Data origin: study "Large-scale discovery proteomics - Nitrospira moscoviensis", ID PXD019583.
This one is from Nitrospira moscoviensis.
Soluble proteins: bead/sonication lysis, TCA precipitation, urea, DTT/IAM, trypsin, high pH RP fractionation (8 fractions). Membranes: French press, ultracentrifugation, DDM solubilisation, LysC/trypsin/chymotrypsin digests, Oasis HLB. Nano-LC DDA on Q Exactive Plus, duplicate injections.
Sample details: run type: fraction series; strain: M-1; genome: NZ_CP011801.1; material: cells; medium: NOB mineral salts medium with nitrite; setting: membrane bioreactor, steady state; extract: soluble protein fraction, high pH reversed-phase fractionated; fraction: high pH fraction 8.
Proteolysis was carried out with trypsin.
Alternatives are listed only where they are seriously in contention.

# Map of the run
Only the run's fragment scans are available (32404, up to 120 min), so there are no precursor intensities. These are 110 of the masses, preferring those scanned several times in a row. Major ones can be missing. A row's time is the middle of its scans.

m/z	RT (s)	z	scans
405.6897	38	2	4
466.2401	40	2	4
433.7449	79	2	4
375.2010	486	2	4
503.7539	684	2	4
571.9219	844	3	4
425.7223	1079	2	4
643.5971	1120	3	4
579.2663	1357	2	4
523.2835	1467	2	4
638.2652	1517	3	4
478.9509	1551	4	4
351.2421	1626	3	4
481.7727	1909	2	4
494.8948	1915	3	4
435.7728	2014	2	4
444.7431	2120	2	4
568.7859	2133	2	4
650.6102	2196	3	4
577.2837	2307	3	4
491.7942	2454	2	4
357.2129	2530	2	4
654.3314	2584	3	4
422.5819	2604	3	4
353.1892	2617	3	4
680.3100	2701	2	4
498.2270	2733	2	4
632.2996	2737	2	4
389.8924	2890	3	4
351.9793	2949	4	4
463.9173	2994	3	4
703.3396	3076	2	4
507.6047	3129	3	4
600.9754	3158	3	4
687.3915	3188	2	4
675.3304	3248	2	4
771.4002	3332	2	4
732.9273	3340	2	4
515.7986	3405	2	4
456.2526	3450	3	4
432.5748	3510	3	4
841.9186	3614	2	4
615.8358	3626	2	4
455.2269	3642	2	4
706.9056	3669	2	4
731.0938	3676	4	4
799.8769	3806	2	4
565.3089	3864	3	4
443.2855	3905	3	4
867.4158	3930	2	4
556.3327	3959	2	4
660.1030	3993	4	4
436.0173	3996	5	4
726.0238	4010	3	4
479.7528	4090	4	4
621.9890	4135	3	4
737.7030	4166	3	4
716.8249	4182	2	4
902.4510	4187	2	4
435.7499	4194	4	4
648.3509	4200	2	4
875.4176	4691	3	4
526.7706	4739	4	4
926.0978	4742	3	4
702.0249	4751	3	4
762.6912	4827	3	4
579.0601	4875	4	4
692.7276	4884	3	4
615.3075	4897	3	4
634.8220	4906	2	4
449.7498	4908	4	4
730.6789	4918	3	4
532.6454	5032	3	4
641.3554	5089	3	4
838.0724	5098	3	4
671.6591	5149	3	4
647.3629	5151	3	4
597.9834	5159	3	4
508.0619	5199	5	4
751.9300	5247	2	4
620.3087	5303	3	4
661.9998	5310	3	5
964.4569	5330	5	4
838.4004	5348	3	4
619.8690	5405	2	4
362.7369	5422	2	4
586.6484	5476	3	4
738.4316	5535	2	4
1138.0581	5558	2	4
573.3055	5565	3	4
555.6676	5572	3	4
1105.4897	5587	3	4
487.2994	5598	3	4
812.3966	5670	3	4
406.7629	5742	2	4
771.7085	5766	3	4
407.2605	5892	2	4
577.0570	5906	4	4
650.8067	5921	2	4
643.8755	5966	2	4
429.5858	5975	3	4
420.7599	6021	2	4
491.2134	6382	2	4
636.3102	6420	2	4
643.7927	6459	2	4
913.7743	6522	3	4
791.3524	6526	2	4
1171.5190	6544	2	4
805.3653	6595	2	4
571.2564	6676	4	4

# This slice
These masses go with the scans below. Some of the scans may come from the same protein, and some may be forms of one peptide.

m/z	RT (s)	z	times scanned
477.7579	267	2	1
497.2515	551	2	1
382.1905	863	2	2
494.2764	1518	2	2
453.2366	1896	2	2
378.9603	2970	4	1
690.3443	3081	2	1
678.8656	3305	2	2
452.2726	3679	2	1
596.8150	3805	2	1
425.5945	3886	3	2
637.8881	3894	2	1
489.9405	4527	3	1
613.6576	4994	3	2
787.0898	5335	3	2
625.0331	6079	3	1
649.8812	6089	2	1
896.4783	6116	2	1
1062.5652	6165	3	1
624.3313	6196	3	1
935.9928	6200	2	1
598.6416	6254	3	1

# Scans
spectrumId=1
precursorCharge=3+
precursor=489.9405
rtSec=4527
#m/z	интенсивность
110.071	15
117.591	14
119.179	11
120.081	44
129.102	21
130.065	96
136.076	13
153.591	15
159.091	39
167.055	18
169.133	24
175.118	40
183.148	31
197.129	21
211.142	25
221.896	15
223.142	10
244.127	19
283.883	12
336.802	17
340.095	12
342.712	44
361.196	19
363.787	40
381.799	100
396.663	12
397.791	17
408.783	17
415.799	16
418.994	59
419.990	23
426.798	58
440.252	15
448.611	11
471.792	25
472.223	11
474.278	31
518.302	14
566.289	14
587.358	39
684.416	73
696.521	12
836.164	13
Interpretation: KDPVWSAPLLWR - 99%
Protein: PIN domain-containing protein (NITMOv2_4859, A0A0K2GKS3)
What each peak is: 684.416 [y(5)]; 342.712 [y(5)++]; 175.118 [y(1)]; 587.358 [y(4)]; 159.091 [imm W]; 474.278 [y(3)]; 361.196 [y(2)]; 244.127 [b(2)]; 440.252 [b(4)]

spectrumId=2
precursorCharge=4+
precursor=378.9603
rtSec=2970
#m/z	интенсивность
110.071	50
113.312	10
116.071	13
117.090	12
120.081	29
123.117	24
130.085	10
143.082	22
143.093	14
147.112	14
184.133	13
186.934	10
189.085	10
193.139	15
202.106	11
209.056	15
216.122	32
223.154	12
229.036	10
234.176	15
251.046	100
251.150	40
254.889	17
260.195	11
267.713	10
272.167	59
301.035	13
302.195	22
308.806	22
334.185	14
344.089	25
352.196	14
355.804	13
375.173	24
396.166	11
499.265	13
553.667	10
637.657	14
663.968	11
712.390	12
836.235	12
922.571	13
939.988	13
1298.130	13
Interpretation: IHTFLSTSDIHLK at M+1 - 90%
Protein: 2-isopropylmalate synthase (leuA, A0A0K2G8K3)
What each peak is: 110.071 [imm H]; 251.150 [b(2)]; 120.081 [imm F]; 352.196 [b(3)]; 334.185 [b(3)-H2O]; 147.112 [y(1)]; 499.265 [b(4)]; 223.154 [a(2)]; 712.390 [y(6)]; 260.195 [y(2)]; 130.085 [y(1)-NH3]

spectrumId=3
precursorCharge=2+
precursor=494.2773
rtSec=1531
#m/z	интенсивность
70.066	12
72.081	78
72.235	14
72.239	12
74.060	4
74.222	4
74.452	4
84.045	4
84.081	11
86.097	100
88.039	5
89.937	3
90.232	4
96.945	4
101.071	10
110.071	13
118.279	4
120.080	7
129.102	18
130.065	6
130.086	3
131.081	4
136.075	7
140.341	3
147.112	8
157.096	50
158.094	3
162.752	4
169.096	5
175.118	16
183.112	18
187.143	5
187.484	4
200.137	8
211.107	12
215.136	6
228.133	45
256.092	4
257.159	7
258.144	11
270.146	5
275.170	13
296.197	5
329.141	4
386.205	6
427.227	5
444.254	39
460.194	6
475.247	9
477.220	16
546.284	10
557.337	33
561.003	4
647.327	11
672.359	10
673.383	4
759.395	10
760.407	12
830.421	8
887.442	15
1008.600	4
Interpretation: LNLTAAEQK - 99%
Protein: Putative Response regulator with HD domain (NITMOv2_1447, A0A0K2GAG8)
What each peak is: 86.097 [imm L/I]; 228.133 [b(2)]; 129.102 [y(1)-H2O]; 275.170 [y(2)]; 760.407 [y(7)]; 211.107 [b(2)-NH3]; 258.144 [y(2)-NH3]; 647.327 [y(6)]; 84.081 [imm K-NH3]; 546.284 [y(5)]; 101.071 [imm Q]; 475.247 [y(4)]; 147.112 [y(1)]; 200.137 [a(2)]; 257.159 [y(2)-H2O]; 386.205 [y(3)-H2O]; 84.045 [imm E-H2O]; 74.060 [imm T]; 329.141 [AEQ internal]; 130.086 [y(1)-NH3]
Probably co-isolated: VGASDLPATR/2 at m/z 493.76, with 157.096 [b(2)]; 175.118 [y(1)]; 444.254 [y(4)]; 557.337 [y(5)]; 672.359 [y(6)]; 759.395 [y(7)]

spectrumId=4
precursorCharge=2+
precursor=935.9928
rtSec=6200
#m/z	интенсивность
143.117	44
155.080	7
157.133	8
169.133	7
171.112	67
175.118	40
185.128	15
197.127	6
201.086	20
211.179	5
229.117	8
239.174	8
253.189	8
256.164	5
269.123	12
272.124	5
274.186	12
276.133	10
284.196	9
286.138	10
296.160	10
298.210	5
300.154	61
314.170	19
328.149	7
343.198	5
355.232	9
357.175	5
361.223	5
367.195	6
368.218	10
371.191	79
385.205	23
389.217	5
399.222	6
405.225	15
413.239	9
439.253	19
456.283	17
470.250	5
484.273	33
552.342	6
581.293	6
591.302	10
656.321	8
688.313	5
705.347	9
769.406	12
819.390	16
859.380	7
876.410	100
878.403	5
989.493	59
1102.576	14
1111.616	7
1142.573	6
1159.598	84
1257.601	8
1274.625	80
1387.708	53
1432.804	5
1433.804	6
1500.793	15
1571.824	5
Interpretation: AVEALIDGLLGNNWMVR - 99%
Protein: HEAT repeat domain-containing protein (NITMOv2_4496, A0A0K2GIV2)
What each peak is: 876.410 [y(7)]; 1159.598 [y(10)]; 1274.625 [y(11)]; 371.191 [b(4)]; 171.112 [b(2)]; 300.154 [b(3)]; 989.493 [y(8)]; 1387.708 [y(12)]; 143.117 [a(2)]; 175.118 [y(1)]; 484.273 [b(5)]; 201.086 [EA internal]; 314.170 [EAL internal]; 819.390 [y(6)]; 185.128 [AL internal]; 405.225 [y(3)]; 1500.793 [y(13)]; 1102.576 [y(9)]; 274.186 [y(2)]; 769.406 [b(8)]; 591.302 [y(4)]; 286.138 [IDG internal]; 296.160 [EAL-H2O internal]; 705.347 [y(5)]; 413.239 [VEAL internal]; 284.196 [GLL internal]; 157.133 [AL-CO internal]; 1257.601 [y(11)-NH3]; 229.117 [VE internal]; 859.380 [y(7)-NH3]; 1142.573 [y(10)-NH3]; 399.222 [LIDG internal]; 298.210 [ALI internal]; 1571.824 [y(14)]; 343.198 [a(4)]; 688.313 [y(5)-NH3]

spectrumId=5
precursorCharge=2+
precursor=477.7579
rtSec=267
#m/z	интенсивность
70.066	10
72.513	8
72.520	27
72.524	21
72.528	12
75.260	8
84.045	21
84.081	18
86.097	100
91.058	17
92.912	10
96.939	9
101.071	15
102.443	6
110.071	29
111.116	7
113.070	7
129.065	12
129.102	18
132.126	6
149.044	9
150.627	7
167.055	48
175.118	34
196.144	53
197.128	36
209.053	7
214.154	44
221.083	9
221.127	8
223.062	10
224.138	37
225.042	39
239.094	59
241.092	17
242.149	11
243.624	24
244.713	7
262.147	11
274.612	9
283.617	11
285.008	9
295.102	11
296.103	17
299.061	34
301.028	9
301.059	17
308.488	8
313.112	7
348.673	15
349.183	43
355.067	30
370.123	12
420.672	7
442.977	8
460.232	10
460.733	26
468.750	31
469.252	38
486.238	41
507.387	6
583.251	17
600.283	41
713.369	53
Interpretation: QLLNHSSR - 99%
Protein: Putative Response regulator with HD domain (NITMOv2_1447, A0A0K2GAG8)
What each peak is: 86.097 [imm L/I]; 713.369 [y(6)]; 214.154 [a(2)]; 349.183 [y(3)]; 600.283 [y(5)]; 486.238 [y(4)]; 469.252 [p-NH3++]; 224.138 [b(2)-H2O]; 175.118 [y(1)]; 468.750 [p-H2O++]; 110.071 [imm H]; 243.624 [y(4)++]; 84.045 [imm Q-NH3]; 583.251 [y(5)-NH3]; 348.673 [y(6)-NH3++]; 101.071 [a(1)]; 242.149 [b(2)]; 262.147 [y(2)]

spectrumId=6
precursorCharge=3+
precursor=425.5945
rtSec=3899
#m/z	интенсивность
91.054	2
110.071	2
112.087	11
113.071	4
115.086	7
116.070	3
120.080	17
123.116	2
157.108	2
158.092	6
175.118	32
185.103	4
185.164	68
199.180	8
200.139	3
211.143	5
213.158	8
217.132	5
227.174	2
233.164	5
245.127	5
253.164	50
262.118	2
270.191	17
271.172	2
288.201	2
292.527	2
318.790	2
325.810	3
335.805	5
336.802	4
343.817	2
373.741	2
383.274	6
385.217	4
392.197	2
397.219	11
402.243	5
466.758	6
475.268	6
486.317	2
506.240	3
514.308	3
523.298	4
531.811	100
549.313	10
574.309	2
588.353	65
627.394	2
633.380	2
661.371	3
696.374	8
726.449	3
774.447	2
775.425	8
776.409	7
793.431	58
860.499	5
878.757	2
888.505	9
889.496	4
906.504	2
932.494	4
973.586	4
Interpretation: VILRPFFNIR - 99%
Protein: Putative Response regulator with HD domain (NITMOv2_1447, A0A0K2GAG8)
What each peak is: 531.811 [y(8)++]; 185.164 [a(2)]; 588.353 [y(9)++]; 793.431 [y(6)]; 175.118 [y(1)]; 120.080 [imm F]; 270.191 [y(2)-H2O]; 112.087 [imm R-NH3]; 397.219 [y(6)++]; 549.313 [y(4)]; 696.374 [y(5)]; 213.158 [b(2)]; 199.180 [IL-CO internal]; 776.409 [y(6)-NH3]; 475.268 [y(7)++]; 466.758 [y(7)-NH3++]; 383.274 [ILR internal]; 158.092 [y(1)-NH3]; 233.164 [b(4)-NH3++]; 245.127 [PF internal]; 217.132 [PF-CO internal]; 402.243 [y(3)]; 385.217 [y(3)-NH3]; 523.298 [y(8)-NH3++]; 506.240 [PFFN internal]; 514.308 [LRPF internal]; 157.108 [y(1)-H2O]; 288.201 [y(2)]; 271.172 [y(2)-NH3]; 227.174 [IL internal]; 262.118 [FN internal]; 392.197 [PFF internal]

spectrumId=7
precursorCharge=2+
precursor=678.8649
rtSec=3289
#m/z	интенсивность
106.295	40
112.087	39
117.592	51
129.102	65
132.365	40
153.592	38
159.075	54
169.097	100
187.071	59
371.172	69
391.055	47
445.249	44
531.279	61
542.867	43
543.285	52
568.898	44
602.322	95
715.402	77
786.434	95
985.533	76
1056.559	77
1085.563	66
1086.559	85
Interpretation: ASLPAMAIATAPSR - 90%
Protein: Putative Response regulator with HD domain (NITMOv2_1447, A0A0K2GAG8)
What each peak is: 786.434 [y(8)]; 602.322 [y(6)]; 1086.559 [y(11) isotope]; 715.402 [y(7)]; 371.172 [PAMA internal]; 1085.563 [y(11)]; 531.279 [y(5)]; 159.075 [b(2)]; 543.285 [y(11)++]; 112.087 [imm R-NH3]

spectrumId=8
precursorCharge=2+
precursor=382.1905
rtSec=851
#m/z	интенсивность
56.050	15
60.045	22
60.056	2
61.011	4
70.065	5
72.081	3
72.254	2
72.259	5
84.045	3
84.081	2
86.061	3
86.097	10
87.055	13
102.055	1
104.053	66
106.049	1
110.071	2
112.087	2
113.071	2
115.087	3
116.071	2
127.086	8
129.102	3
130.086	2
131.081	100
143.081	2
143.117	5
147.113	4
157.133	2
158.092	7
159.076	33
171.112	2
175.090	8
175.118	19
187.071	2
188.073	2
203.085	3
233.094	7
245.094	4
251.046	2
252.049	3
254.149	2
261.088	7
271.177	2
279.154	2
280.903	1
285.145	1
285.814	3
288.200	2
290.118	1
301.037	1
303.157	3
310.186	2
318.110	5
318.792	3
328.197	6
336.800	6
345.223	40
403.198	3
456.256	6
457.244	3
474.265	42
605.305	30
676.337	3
Interpretation: SAMEGIR - 99%
Protein: Putative Response regulator with HD domain (NITMOv2_1447, A0A0K2GAG8)
What each peak is: 131.081 [a(2)]; 104.053 [imm M]; 474.265 [y(4)]; 345.223 [y(3)]; 159.076 [b(2)]; 605.305 [y(5)]; 60.045 [a(1)]; 175.118 [y(1)]; 86.097 [imm L/I]; 175.090 [AM-CO internal]; 233.094 [ME-CO internal]; 158.092 [y(1)-NH3]; 261.088 [ME internal]; 456.256 [y(4)-H2O]; 328.197 [y(3)-NH3]; 318.110 [MEG internal]; 143.117 [GI-CO internal]; 303.157 [y(5)++]; 203.085 [AM internal]; 84.045 [imm E-H2O]; 676.337 [y(6)]; 271.177 [y(2)-NH3]; 171.112 [GI internal]; 288.200 [y(2)]; 187.071 [EG internal]; 112.087 [imm R-NH3]; 102.055 [imm E]; 290.118 [b(3)]

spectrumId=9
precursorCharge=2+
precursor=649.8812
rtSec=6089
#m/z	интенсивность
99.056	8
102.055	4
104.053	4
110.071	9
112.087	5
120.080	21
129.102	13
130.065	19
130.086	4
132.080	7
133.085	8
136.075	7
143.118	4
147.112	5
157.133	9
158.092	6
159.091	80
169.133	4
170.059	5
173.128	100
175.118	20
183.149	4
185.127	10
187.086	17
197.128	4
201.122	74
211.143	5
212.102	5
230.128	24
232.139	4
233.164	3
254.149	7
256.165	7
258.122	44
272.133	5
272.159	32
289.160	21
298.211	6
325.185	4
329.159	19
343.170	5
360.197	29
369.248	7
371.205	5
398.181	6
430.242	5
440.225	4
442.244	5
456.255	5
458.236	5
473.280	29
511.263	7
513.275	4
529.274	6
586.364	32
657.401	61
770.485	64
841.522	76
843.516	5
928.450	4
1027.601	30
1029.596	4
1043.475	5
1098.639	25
Interpretation: SIAWALALLAGGR - 99%
Protein: Putative Inositol-phosphate phosphatase (NITMOv2_4820, A0A0K2GJQ6)
What each peak is: 173.128 [a(2)]; 159.091 [imm W]; 841.522 [y(9)]; 201.122 [b(2)]; 770.485 [y(8)]; 657.401 [y(7)]; 258.122 [AW internal]; 272.159 [b(3)]; 586.364 [y(6)]; 1027.601 [y(10)]; 360.197 [y(4)]; 473.280 [y(5)]; 1098.639 [y(11)]; 230.128 [AW-CO internal]; 289.160 [y(3)]; 175.118 [y(1)]; 329.159 [AWA internal]; 185.127 [IA internal]; 157.133 [IA-CO internal]; 369.248 [ALAL internal]; 254.149 [b(3)-H2O]; 511.263 [b(5)-H2O]; 256.165 [ALA internal]; 158.092 [y(1)-NH3]; 529.274 [b(5)]; 298.211 [LAL internal]; 343.170 [y(4)-NH3]; 371.205 [IAW internal]; 458.236 [b(4)]; 456.255 [y(5)-NH3]; 272.133 [y(3)-NH3]; 430.242 [a(4)]; 112.087 [imm R-NH3]; 442.244 [IAWA internal]; 232.139 [y(2)]; 440.225 [b(4)-H2O]

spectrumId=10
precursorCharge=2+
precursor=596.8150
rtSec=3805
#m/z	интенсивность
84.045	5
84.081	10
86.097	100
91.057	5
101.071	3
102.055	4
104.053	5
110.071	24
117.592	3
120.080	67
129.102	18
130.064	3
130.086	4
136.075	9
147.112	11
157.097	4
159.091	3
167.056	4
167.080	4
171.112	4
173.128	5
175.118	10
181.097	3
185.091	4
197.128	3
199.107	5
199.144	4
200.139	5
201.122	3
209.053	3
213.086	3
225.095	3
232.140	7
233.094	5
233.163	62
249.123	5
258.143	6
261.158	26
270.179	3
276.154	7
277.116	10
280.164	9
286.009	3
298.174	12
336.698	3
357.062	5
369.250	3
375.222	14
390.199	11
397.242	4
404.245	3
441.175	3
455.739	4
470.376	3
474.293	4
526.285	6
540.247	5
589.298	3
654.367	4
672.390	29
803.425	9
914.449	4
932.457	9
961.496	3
Interpretation: LFEMPTVVEK - 99%
Protein: Uncharacterized protein (NITMOv2_3628, A0A0K2GGD6)
What each peak is: 86.097 [imm L/I]; 120.080 [imm F]; 233.163 [a(2)]; 672.390 [y(6)]; 261.158 [b(2)]; 129.102 [y(1)-H2O]; 375.222 [y(3)]; 298.174 [PTV internal]; 147.112 [y(1)]; 390.199 [b(3)]; 84.081 [imm K-NH3]; 277.116 [FE internal]; 803.425 [y(7)]; 280.164 [PTV-H2O internal]; 276.154 [y(2)]; 526.285 [PTVVE internal]; 258.143 [y(2)-H2O]; 199.107 [PT internal]; 84.045 [imm E-H2O]; 173.128 [TV-CO internal]; 249.123 [FE-CO internal]; 104.053 [imm M]; 130.086 [y(1)-NH3]; 397.242 [PTVV internal]; 171.112 [PT-CO internal]; 102.055 [imm E]; 199.144 [VV internal]; 474.293 [y(4)]; 336.698 [y(6)++]; 181.097 [PT-H2O internal]; 201.122 [TV internal]

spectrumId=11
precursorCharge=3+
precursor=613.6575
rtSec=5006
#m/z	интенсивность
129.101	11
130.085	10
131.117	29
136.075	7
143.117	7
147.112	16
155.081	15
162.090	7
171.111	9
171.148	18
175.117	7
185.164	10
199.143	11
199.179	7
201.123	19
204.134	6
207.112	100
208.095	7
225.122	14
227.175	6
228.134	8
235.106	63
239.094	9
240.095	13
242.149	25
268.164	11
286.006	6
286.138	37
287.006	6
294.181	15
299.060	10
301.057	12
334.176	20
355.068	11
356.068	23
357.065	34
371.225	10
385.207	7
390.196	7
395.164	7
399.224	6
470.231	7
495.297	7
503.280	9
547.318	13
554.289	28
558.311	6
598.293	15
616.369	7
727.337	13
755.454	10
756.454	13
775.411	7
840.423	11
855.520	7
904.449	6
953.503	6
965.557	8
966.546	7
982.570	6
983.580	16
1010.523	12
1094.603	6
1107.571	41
Interpretation: SFVVADIPGLIEGAHEGK - 99%
Protein: GTPase Obg (obg, A0A0K2GA07)
What each peak is: 207.112 [a(2)]; 235.106 [b(2)]; 1107.571 [y(11)]; 286.138 [VAD internal]; 554.289 [y(11)++]; 334.176 [b(3)]; 147.112 [y(1)]; 598.293 [y(6)]; 727.337 [y(7)]; 1010.523 [y(10)]; 268.164 [IPG internal]; 129.101 [y(1)-H2O]; 840.423 [y(8)]; 130.085 [y(1)-NH3]; 470.231 [y(4)]; 385.207 [VVAD internal]; 395.164 [EGAH internal]; 1094.603 [b(11)-H2O]; 204.134 [y(2)]; 953.503 [y(9)]; 399.224 [VADI internal]

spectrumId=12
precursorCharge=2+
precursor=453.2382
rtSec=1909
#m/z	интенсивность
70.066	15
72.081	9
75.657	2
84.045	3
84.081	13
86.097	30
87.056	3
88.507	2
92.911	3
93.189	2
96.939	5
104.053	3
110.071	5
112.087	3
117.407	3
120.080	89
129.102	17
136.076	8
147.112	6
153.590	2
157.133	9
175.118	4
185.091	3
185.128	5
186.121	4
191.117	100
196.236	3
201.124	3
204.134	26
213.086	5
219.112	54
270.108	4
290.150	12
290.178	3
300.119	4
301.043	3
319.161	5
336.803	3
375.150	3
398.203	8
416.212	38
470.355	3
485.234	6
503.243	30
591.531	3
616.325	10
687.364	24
Interpretation: AFAISPDGK - 99%
Protein: Uncharacterized protein (NITMOv2_3628, A0A0K2GGD6)
What each peak is: 191.117 [a(2)]; 120.080 [imm F]; 219.112 [b(2)]; 416.212 [y(4)]; 503.243 [y(5)]; 86.097 [imm L/I]; 204.134 [y(2)]; 687.364 [y(7)]; 129.102 [y(1)-H2O]; 70.066 [imm P]; 84.081 [imm K-NH3]; 290.150 [b(3)]; 616.325 [y(6)]; 157.133 [AI-CO internal]; 398.203 [y(4)-H2O]; 147.112 [y(1)]; 485.234 [y(5)-H2O]; 319.161 [y(3)]; 213.086 [PD internal]; 185.128 [AI internal]; 300.119 [SPD internal]; 270.108 [PDG internal]; 186.121 [y(2)-H2O]; 201.124 [IS internal]; 185.091 [SP internal]

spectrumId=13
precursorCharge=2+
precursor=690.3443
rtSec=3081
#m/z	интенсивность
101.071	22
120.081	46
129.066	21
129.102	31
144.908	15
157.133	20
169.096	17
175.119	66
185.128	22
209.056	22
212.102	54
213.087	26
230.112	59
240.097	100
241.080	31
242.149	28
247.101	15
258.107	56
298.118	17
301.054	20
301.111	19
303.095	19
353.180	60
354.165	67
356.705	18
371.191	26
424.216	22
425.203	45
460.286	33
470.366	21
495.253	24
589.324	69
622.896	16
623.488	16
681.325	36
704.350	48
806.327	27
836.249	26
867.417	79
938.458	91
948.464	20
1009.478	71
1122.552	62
Interpretation: QELAAYDEALTR - 99%
Protein: GTPase Obg (obg, A0A0K2GA07)
What each peak is: 240.097 [b(2)-H2O]; 938.458 [y(8)]; 867.417 [y(7)]; 1009.478 [y(9)]; 589.324 [y(5)]; 354.165 [b(3)-NH3]; 175.119 [y(1)]; 353.180 [b(3)-H2O]; 230.112 [a(2)]; 258.107 [b(2)]; 704.350 [y(6)]; 425.203 [b(4)-NH3]; 460.286 [y(4)]; 241.080 [b(2)-NH3]; 371.191 [b(3)]; 495.253 [b(5)-H2O]; 185.128 [LA internal]; 424.216 [b(4)-H2O]; 101.071 [a(1)]; 157.133 [LA-CO internal]

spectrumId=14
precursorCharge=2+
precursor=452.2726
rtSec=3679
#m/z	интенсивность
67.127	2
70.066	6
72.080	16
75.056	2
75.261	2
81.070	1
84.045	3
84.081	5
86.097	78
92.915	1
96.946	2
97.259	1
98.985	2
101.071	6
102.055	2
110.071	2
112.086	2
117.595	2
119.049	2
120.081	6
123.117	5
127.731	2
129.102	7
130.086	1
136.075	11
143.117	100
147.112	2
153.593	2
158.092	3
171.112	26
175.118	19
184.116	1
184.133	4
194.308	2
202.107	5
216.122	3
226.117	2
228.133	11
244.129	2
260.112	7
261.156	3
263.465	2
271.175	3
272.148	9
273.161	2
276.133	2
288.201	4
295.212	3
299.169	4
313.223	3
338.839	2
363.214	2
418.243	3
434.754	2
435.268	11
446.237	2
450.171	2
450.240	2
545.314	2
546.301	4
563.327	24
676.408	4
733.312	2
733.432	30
Interpretation: GLGIQFLR - 99%
Protein: GTPase Obg (obg, A0A0K2GA07)
What each peak is: 143.117 [a(2)]; 86.097 [imm L/I]; 733.432 [y(6)]; 171.112 [b(2)]; 563.327 [y(4)]; 175.118 [y(1)]; 228.133 [b(3)]; 435.268 [y(3)]; 120.081 [imm F]; 101.071 [imm Q]; 299.169 [GIQ internal]; 546.301 [y(4)-NH3]; 288.201 [y(2)]; 676.408 [y(5)]; 418.243 [y(3)-NH3]; 84.045 [imm Q-NH3]; 271.175 [y(2)-NH3]; 158.092 [y(1)-NH3]; 446.237 [GIQF internal]; 545.314 [y(4)-H2O]; 112.086 [imm R-NH3]; 276.133 [QF internal]

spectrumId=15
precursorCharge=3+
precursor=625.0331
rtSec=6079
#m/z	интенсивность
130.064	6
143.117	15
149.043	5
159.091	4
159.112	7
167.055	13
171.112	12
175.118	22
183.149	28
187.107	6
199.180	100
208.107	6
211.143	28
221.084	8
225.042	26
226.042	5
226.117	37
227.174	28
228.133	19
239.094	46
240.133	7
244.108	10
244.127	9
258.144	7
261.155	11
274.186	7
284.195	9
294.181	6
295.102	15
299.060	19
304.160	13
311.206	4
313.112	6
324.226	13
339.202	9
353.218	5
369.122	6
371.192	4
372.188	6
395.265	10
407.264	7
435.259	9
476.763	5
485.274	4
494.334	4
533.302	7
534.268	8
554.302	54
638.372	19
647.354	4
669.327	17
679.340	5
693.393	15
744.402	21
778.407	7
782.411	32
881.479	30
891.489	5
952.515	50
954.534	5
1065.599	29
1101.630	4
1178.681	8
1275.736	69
Interpretation: LLGSVQPLLAVLDHLER - 99%
Protein: Uncharacterized protein (NITMOv2_0303, A0A0K2G6Z0)
What each peak is: 199.180 [a(2)]; 1275.736 [y(11)]; 554.302 [y(4)]; 952.515 [y(8)]; 226.117 [QP internal]; 782.411 [y(6)]; 881.479 [y(7)]; 1065.599 [y(9)]; 227.174 [b(2)]; 183.149 [PL-CO internal]; 211.143 [PL internal]; 175.118 [y(1)]; 638.372 [y(11)++]; 228.133 [VQ internal]; 669.327 [y(5)]; 693.393 [y(12)-H2O++]; 143.117 [LG-CO internal]; 304.160 [y(2)]; 324.226 [PLL internal]; 171.112 [LG internal]; 395.265 [PLLA internal]; 339.202 [QPL internal]; 244.127 [GSV internal]; 284.195 [b(3)]; 1178.681 [y(10)]; 240.133 [LGS-H2O internal]; 258.144 [LGS internal]; 533.302 [y(9)++]; 159.112 [SV-CO internal]; 372.188 [GSVQ internal]; 187.107 [SV internal]; 353.218 [b(4)-H2O]; 476.763 [y(8)++]; 494.334 [PLLAV internal]

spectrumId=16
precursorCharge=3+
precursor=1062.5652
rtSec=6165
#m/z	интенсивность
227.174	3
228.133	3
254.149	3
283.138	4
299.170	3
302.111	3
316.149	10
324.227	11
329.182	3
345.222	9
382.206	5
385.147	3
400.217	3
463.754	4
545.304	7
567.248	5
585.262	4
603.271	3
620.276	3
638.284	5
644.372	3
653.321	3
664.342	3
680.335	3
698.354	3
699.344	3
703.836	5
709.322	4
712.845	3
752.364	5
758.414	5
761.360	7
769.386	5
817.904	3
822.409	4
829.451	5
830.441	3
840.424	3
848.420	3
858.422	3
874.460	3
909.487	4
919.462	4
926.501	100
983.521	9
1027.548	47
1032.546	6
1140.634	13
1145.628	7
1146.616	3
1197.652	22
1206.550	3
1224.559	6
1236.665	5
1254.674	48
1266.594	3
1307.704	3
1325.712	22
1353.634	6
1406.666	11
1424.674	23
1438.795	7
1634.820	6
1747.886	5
Interpretation: TVDWTLAAEAAHSAPILLAGGLTPANVAEAVR - 99%
Protein: N-(5'-phosphoribosyl)anthranilate isomerase (trpF, A0A0K2GCN3)
What each peak is: 926.501 [y(9)]; 1254.674 [y(13)]; 1027.548 [y(10)]; 1424.674 [b(14)]; 1325.712 [y(14)]; 1197.652 [y(12)]; 1140.634 [y(11)]; 1406.666 [b(14)-H2O]; 324.227 [PIL internal]; 316.149 [b(3)]; 345.222 [y(3)]; 1438.795 [y(15)]; 761.360 [b(15)++]; 545.304 [y(5)]; 1634.820 [b(16)]; 1353.634 [b(13)]; 382.206 [PANV internal]; 829.451 [y(8)]; 703.836 [b(14)-H2O++]; 758.414 [y(7)]; 1236.665 [y(13)-H2O]; 752.364 [b(15)-H2O++]; 1747.886 [b(17)]; 769.386 [b(7)-H2O]; 463.754 [y(9)++]; 585.262 [b(5)-H2O]; 283.138 [PAN internal]; 909.487 [y(9)-NH3]; 712.845 [b(14)++]; 329.182 [GGLT internal]; 1266.594 [b(12)]; 698.354 [b(6)-H2O]; 817.904 [b(16)++]; 603.271 [b(5)]; 227.174 [IL internal]; 858.422 [b(8)]; 830.441 [a(8)]; 299.170 [LAGG internal]; 644.372 [y(6)]; 840.424 [b(8)-H2O]; 1307.704 [y(14)-H2O]; 874.460 [b(17)++]; 302.111 [DW internal]; 228.133 [GGL internal]

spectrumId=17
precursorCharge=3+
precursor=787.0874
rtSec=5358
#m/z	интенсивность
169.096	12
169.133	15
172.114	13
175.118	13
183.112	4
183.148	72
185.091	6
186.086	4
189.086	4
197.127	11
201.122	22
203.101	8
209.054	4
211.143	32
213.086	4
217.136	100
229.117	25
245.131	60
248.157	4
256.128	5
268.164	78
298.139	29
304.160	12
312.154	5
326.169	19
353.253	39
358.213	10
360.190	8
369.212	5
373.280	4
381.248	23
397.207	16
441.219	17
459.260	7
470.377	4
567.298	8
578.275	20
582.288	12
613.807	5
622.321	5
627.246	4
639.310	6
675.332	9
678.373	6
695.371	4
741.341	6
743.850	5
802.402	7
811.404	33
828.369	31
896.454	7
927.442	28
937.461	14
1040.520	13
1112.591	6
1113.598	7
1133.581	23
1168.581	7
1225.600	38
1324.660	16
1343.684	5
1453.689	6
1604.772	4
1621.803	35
Interpretation: MILPLGLPAEVGQIVSYHHER - 99%
Protein: Putative Response regulator with HD domain (NITMOv2_1447, A0A0K2GAG8)
What each peak is: 217.136 [a(2)]; 268.164 [PLG internal]; 183.148 [LP-CO internal]; 245.131 [b(2)]; 1225.600 [y(10)]; 1621.803 [y(14)]; 811.404 [y(14)++]; 211.143 [LP internal]; 828.369 [y(6)]; 298.139 [PAE internal]; 927.442 [y(7)]; 381.248 [LPLG internal]; 578.275 [y(4)]; 441.219 [y(3)]; 1324.660 [y(11)]; 397.207 [PAEV internal]; 1040.520 [y(8)]; 175.118 [y(1)]; 169.096 [PA internal]; 582.288 [PAEVGQ internal]; 304.160 [y(2)]; 358.213 [b(3)]; 896.454 [y(16)++]; 802.402 [y(14)-H2O++]; 1168.581 [y(9)]; 741.341 [y(5)]; 1604.772 [y(14)-NH3]; 186.086 [GQ internal]
Probably co-isolated: DLPIPVYVYTTYK/2 at m/z 786.42, with 229.117 [b(2)]; 326.169 [b(3)]; 675.332 [y(5)]; 937.461 [y(7)]; 1133.581 [y(9)]

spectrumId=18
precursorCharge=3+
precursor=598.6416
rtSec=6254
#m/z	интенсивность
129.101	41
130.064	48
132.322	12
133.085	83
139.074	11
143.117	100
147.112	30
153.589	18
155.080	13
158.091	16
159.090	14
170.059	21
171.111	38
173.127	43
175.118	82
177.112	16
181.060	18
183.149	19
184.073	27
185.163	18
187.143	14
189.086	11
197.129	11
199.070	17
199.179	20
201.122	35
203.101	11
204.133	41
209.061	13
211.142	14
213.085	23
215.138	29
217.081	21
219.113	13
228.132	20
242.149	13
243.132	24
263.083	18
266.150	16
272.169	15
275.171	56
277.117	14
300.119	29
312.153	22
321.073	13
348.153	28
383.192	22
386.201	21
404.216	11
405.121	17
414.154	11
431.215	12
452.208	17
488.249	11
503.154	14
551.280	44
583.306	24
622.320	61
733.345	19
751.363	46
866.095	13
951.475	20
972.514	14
Interpretation: GLTESLIESLEAFEAGK - 99%
Protein: Uncharacterized protein (NITMOv2_0303, A0A0K2G6Z0)
What each peak is: 143.117 [a(2)]; 622.320 [y(6)]; 275.171 [y(3)]; 751.363 [y(7)]; 551.280 [y(5)]; 129.101 [y(1)-H2O]; 204.133 [y(2)]; 171.111 [b(2)]; 147.112 [y(1)]; 348.153 [EAF internal]; 583.306 [b(6)-H2O]; 383.192 [b(4)-H2O]; 386.201 [y(4)-H2O]; 951.475 [y(9)]; 733.345 [y(7)-H2O]; 431.215 [LTES internal]; 404.216 [y(4)]

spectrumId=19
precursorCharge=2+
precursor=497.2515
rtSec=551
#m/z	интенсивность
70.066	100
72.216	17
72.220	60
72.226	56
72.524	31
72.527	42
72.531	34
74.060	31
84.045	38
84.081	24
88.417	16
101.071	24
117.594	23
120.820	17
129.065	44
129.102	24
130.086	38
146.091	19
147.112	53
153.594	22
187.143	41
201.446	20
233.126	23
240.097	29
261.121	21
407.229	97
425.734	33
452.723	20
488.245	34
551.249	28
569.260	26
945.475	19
Interpretation: QQTAGTPYK - 90%
Protein: Uncharacterized protein (NITMOv2_0303, A0A0K2G6Z0)
What each peak is: 70.066 [imm P]; 407.229 [y(3)]; 147.112 [y(1)]; 84.045 [imm Q-NH3]; 130.086 [y(1)-NH3]; 488.245 [p-H2O++]; 74.060 [imm T]; 240.097 [b(2)-NH3]; 569.260 [b(6)-H2O]; 84.081 [imm K-NH3]; 101.071 [a(1)]; 129.102 [y(1)-H2O]

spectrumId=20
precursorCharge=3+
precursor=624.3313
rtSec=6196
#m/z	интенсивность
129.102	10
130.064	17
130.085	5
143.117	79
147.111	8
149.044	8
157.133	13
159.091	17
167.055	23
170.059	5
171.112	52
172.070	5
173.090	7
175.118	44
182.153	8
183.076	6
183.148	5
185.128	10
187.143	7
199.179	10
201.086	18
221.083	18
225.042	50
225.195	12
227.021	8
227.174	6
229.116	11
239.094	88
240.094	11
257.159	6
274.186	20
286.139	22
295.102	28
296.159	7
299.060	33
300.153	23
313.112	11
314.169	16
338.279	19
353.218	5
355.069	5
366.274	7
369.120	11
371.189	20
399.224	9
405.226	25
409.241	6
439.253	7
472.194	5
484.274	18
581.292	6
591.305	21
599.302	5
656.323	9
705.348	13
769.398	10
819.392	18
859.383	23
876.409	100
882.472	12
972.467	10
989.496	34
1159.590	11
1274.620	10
The same neutral mass as scan 4, in a different charge state and at about the same time. The peaks in common include scan 4's y(3), y(4), y(5), y(6), y(7), y(8), y(10) and y(11).
Interpretation: AVEALIDGLLGNNWMVR - 99%
Protein: HEAT repeat domain-containing protein (NITMOv2_4496, A0A0K2GIV2)
What each peak is: 876.409 [y(7)]; 143.117 [a(2)]; 171.112 [b(2)]; 175.118 [y(1)]; 989.496 [y(8)]; 405.226 [y(3)]; 859.383 [y(7)-NH3]; 300.153 [b(3)]; 286.139 [IDG internal]; 591.305 [y(4)]; 371.189 [b(4)]; 274.186 [y(2)]; 201.086 [EA internal]; 484.274 [b(5)]; 819.392 [y(6)]; 159.091 [imm W]; 314.169 [EAL internal]; 705.348 [y(5)]; 157.133 [AL-CO internal]; 1159.590 [y(10)]; 229.116 [VE internal]; 972.467 [y(8)-NH3]; 769.398 [b(8)]; 199.179 [LI-CO internal]; 185.128 [AL internal]; 1274.620 [y(11)]; 399.224 [LIDG internal]; 173.090 [EA-CO internal]; 296.159 [y(4)++]; 183.076 [EA-H2O internal]; 227.174 [LI internal]; 257.159 [y(2)-NH3]; 472.194 [GNNW internal]; 172.070 [GN internal]

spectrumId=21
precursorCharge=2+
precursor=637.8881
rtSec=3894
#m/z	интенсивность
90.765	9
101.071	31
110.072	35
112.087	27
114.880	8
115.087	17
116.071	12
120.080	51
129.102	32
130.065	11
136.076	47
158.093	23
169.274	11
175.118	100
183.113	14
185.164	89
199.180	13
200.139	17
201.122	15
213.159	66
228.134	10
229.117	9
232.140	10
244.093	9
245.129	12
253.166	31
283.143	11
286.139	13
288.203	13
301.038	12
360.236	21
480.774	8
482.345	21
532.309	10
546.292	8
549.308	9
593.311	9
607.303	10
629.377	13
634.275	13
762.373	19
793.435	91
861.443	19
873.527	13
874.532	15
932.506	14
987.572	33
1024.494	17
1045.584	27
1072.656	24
Same neutral mass as scan 6, in a different charge state and at about the same time. Recurring here: that scan's b(2), y(1), y(2), y(4) and y(6).
Interpretation: VILRPFFNIR - 99%
Protein: Putative Response regulator with HD domain (NITMOv2_1447, A0A0K2GAG8)
What each peak is: 175.118 [y(1)]; 793.435 [y(6)]; 185.164 [a(2)]; 213.159 [b(2)]; 120.080 [imm F]; 987.572 [b(8)]; 1045.584 [y(8)-NH3]; 112.087 [imm R-NH3]; 158.093 [y(1)-NH3]; 482.345 [b(4)]; 200.139 [NI-CO internal]; 932.506 [y(7)-NH3]; 629.377 [p-NH3++]; 288.203 [y(2)]; 873.527 [b(7)]; 245.129 [PF internal]; 228.134 [NI internal]; 549.308 [y(4)]

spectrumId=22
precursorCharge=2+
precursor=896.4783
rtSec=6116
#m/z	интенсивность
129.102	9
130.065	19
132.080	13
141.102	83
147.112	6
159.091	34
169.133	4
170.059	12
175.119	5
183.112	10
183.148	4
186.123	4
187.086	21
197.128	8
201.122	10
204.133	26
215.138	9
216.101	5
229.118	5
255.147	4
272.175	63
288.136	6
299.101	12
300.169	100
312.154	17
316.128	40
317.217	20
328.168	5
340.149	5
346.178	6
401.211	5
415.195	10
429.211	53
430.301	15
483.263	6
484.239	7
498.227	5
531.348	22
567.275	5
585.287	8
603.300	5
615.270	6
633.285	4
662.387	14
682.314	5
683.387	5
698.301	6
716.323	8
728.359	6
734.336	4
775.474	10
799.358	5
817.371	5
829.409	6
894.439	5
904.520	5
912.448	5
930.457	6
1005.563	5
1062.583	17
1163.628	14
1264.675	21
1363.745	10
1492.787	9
Interpretation: IWEVTTGTELMTLLGK - 99%
Protein: Uncharacterized protein (NITMOv2_3628, A0A0K2GGD6)
What each peak is: 300.169 [b(2)]; 272.175 [a(2)]; 429.211 [b(3)]; 316.128 [WE internal]; 159.091 [imm W]; 204.133 [y(2)]; 531.348 [y(5)]; 1264.675 [y(12)]; 317.217 [y(3)]; 1062.583 [y(10)]; 430.301 [y(4)]; 1163.628 [y(11)]; 662.387 [y(6)]; 415.195 [WEV internal]; 183.112 [VT-H2O internal]; 201.122 [VT internal]; 1363.745 [y(13)]; 775.474 [y(7)]; 215.138 [TL internal]; 1492.787 [y(14)]; 129.102 [y(1)-H2O]; 197.128 [TL-H2O internal]; 147.112 [y(1)]; 346.178 [LMT internal]; 904.520 [y(8)]; 1005.563 [y(9)]; 229.118 [EV internal]; 328.168 [LMT-H2O internal]; 186.123 [y(2)-H2O]

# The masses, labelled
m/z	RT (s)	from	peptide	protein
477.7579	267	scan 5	QLLNHSSR	Putative Response regulator with HD domain (A0A0K2GAG8)
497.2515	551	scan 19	QQTAGTPYK	Uncharacterized protein (A0A0K2G6Z0)
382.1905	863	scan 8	SAMEGIR	Putative Response regulator with HD domain (A0A0K2GAG8)
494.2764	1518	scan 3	LNLTAAEQK	Putative Response regulator with HD domain (A0A0K2GAG8)
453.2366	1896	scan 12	AFAISPDGK	Uncharacterized protein (A0A0K2GGD6)
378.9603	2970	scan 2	IHTFLSTSDIHLK at M+1	leuA
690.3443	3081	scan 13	QELAAYDEALTR	obg
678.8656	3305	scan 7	ASLPAMAIATAPSR	Putative Response regulator with HD domain (A0A0K2GAG8)
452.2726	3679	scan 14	GLGIQFLR	obg
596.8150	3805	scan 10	LFEMPTVVEK	Uncharacterized protein (A0A0K2GGD6)
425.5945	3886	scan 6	VILRPFFNIR	Putative Response regulator with HD domain (A0A0K2GAG8)
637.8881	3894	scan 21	VILRPFFNIR	Putative Response regulator with HD domain (A0A0K2GAG8)
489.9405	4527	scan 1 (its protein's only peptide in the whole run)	KDPVWSAPLLWR	PIN domain-containing protein (A0A0K2GKS3) (rests on one peptide)
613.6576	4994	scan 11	SFVVADIPGLIEGAHEGK	obg
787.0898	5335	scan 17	MILPLGLPAEVGQIVSYHHER	Putative Response regulator with HD domain (A0A0K2GAG8)
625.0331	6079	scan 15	LLGSVQPLLAVLDHLER	Uncharacterized protein (A0A0K2G6Z0)
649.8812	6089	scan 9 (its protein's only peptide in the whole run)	SIAWALALLAGGR	Putative Inositol-phosphate phosphatase (A0A0K2GJQ6) (rests on one peptide)
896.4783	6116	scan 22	IWEVTTGTELMTLLGK	Uncharacterized protein (A0A0K2GGD6)
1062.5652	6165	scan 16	TVDWTLAAEAAHSAPILLAGGLTPANVAEAVR	trpF
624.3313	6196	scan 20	AVEALIDGLLGNNWMVR	HEAT repeat domain-containing protein (A0A0K2GIV2)
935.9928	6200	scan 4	AVEALIDGLLGNNWMVR	HEAT repeat domain-containing protein (A0A0K2GIV2)
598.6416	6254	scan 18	GLTESLIESLEAFEAGK	Uncharacterized protein (A0A0K2G6Z0)

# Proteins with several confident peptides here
- Scans 3, 5, 6, 7, 8, 17 and 21: 6 peptides of Putative Response regulator with HD domain (NITMOv2_1447, A0A0K2GAG8). These scans cover residues 28-37, 95-101, 196-203, 215-223, 268-288 and 363-376 of its 380 residues.
- Scans 10, 12 and 22: 3 peptides of Uncharacterized protein (NITMOv2_3628, A0A0K2GGD6). These scans cover residues 158-173, 273-282 and 294-302 of its 366 residues.
- Scans 11, 13 and 14: 3 peptides of GTPase Obg (obg, A0A0K2GA07). These scans cover residues 207-232 and 263-274 of its 341 residues.
- Scans 15, 18 and 19: 3 peptides of Uncharacterized protein (NITMOv2_0303, A0A0K2G6Z0). These scans cover residues 56-98 of its 140 residues.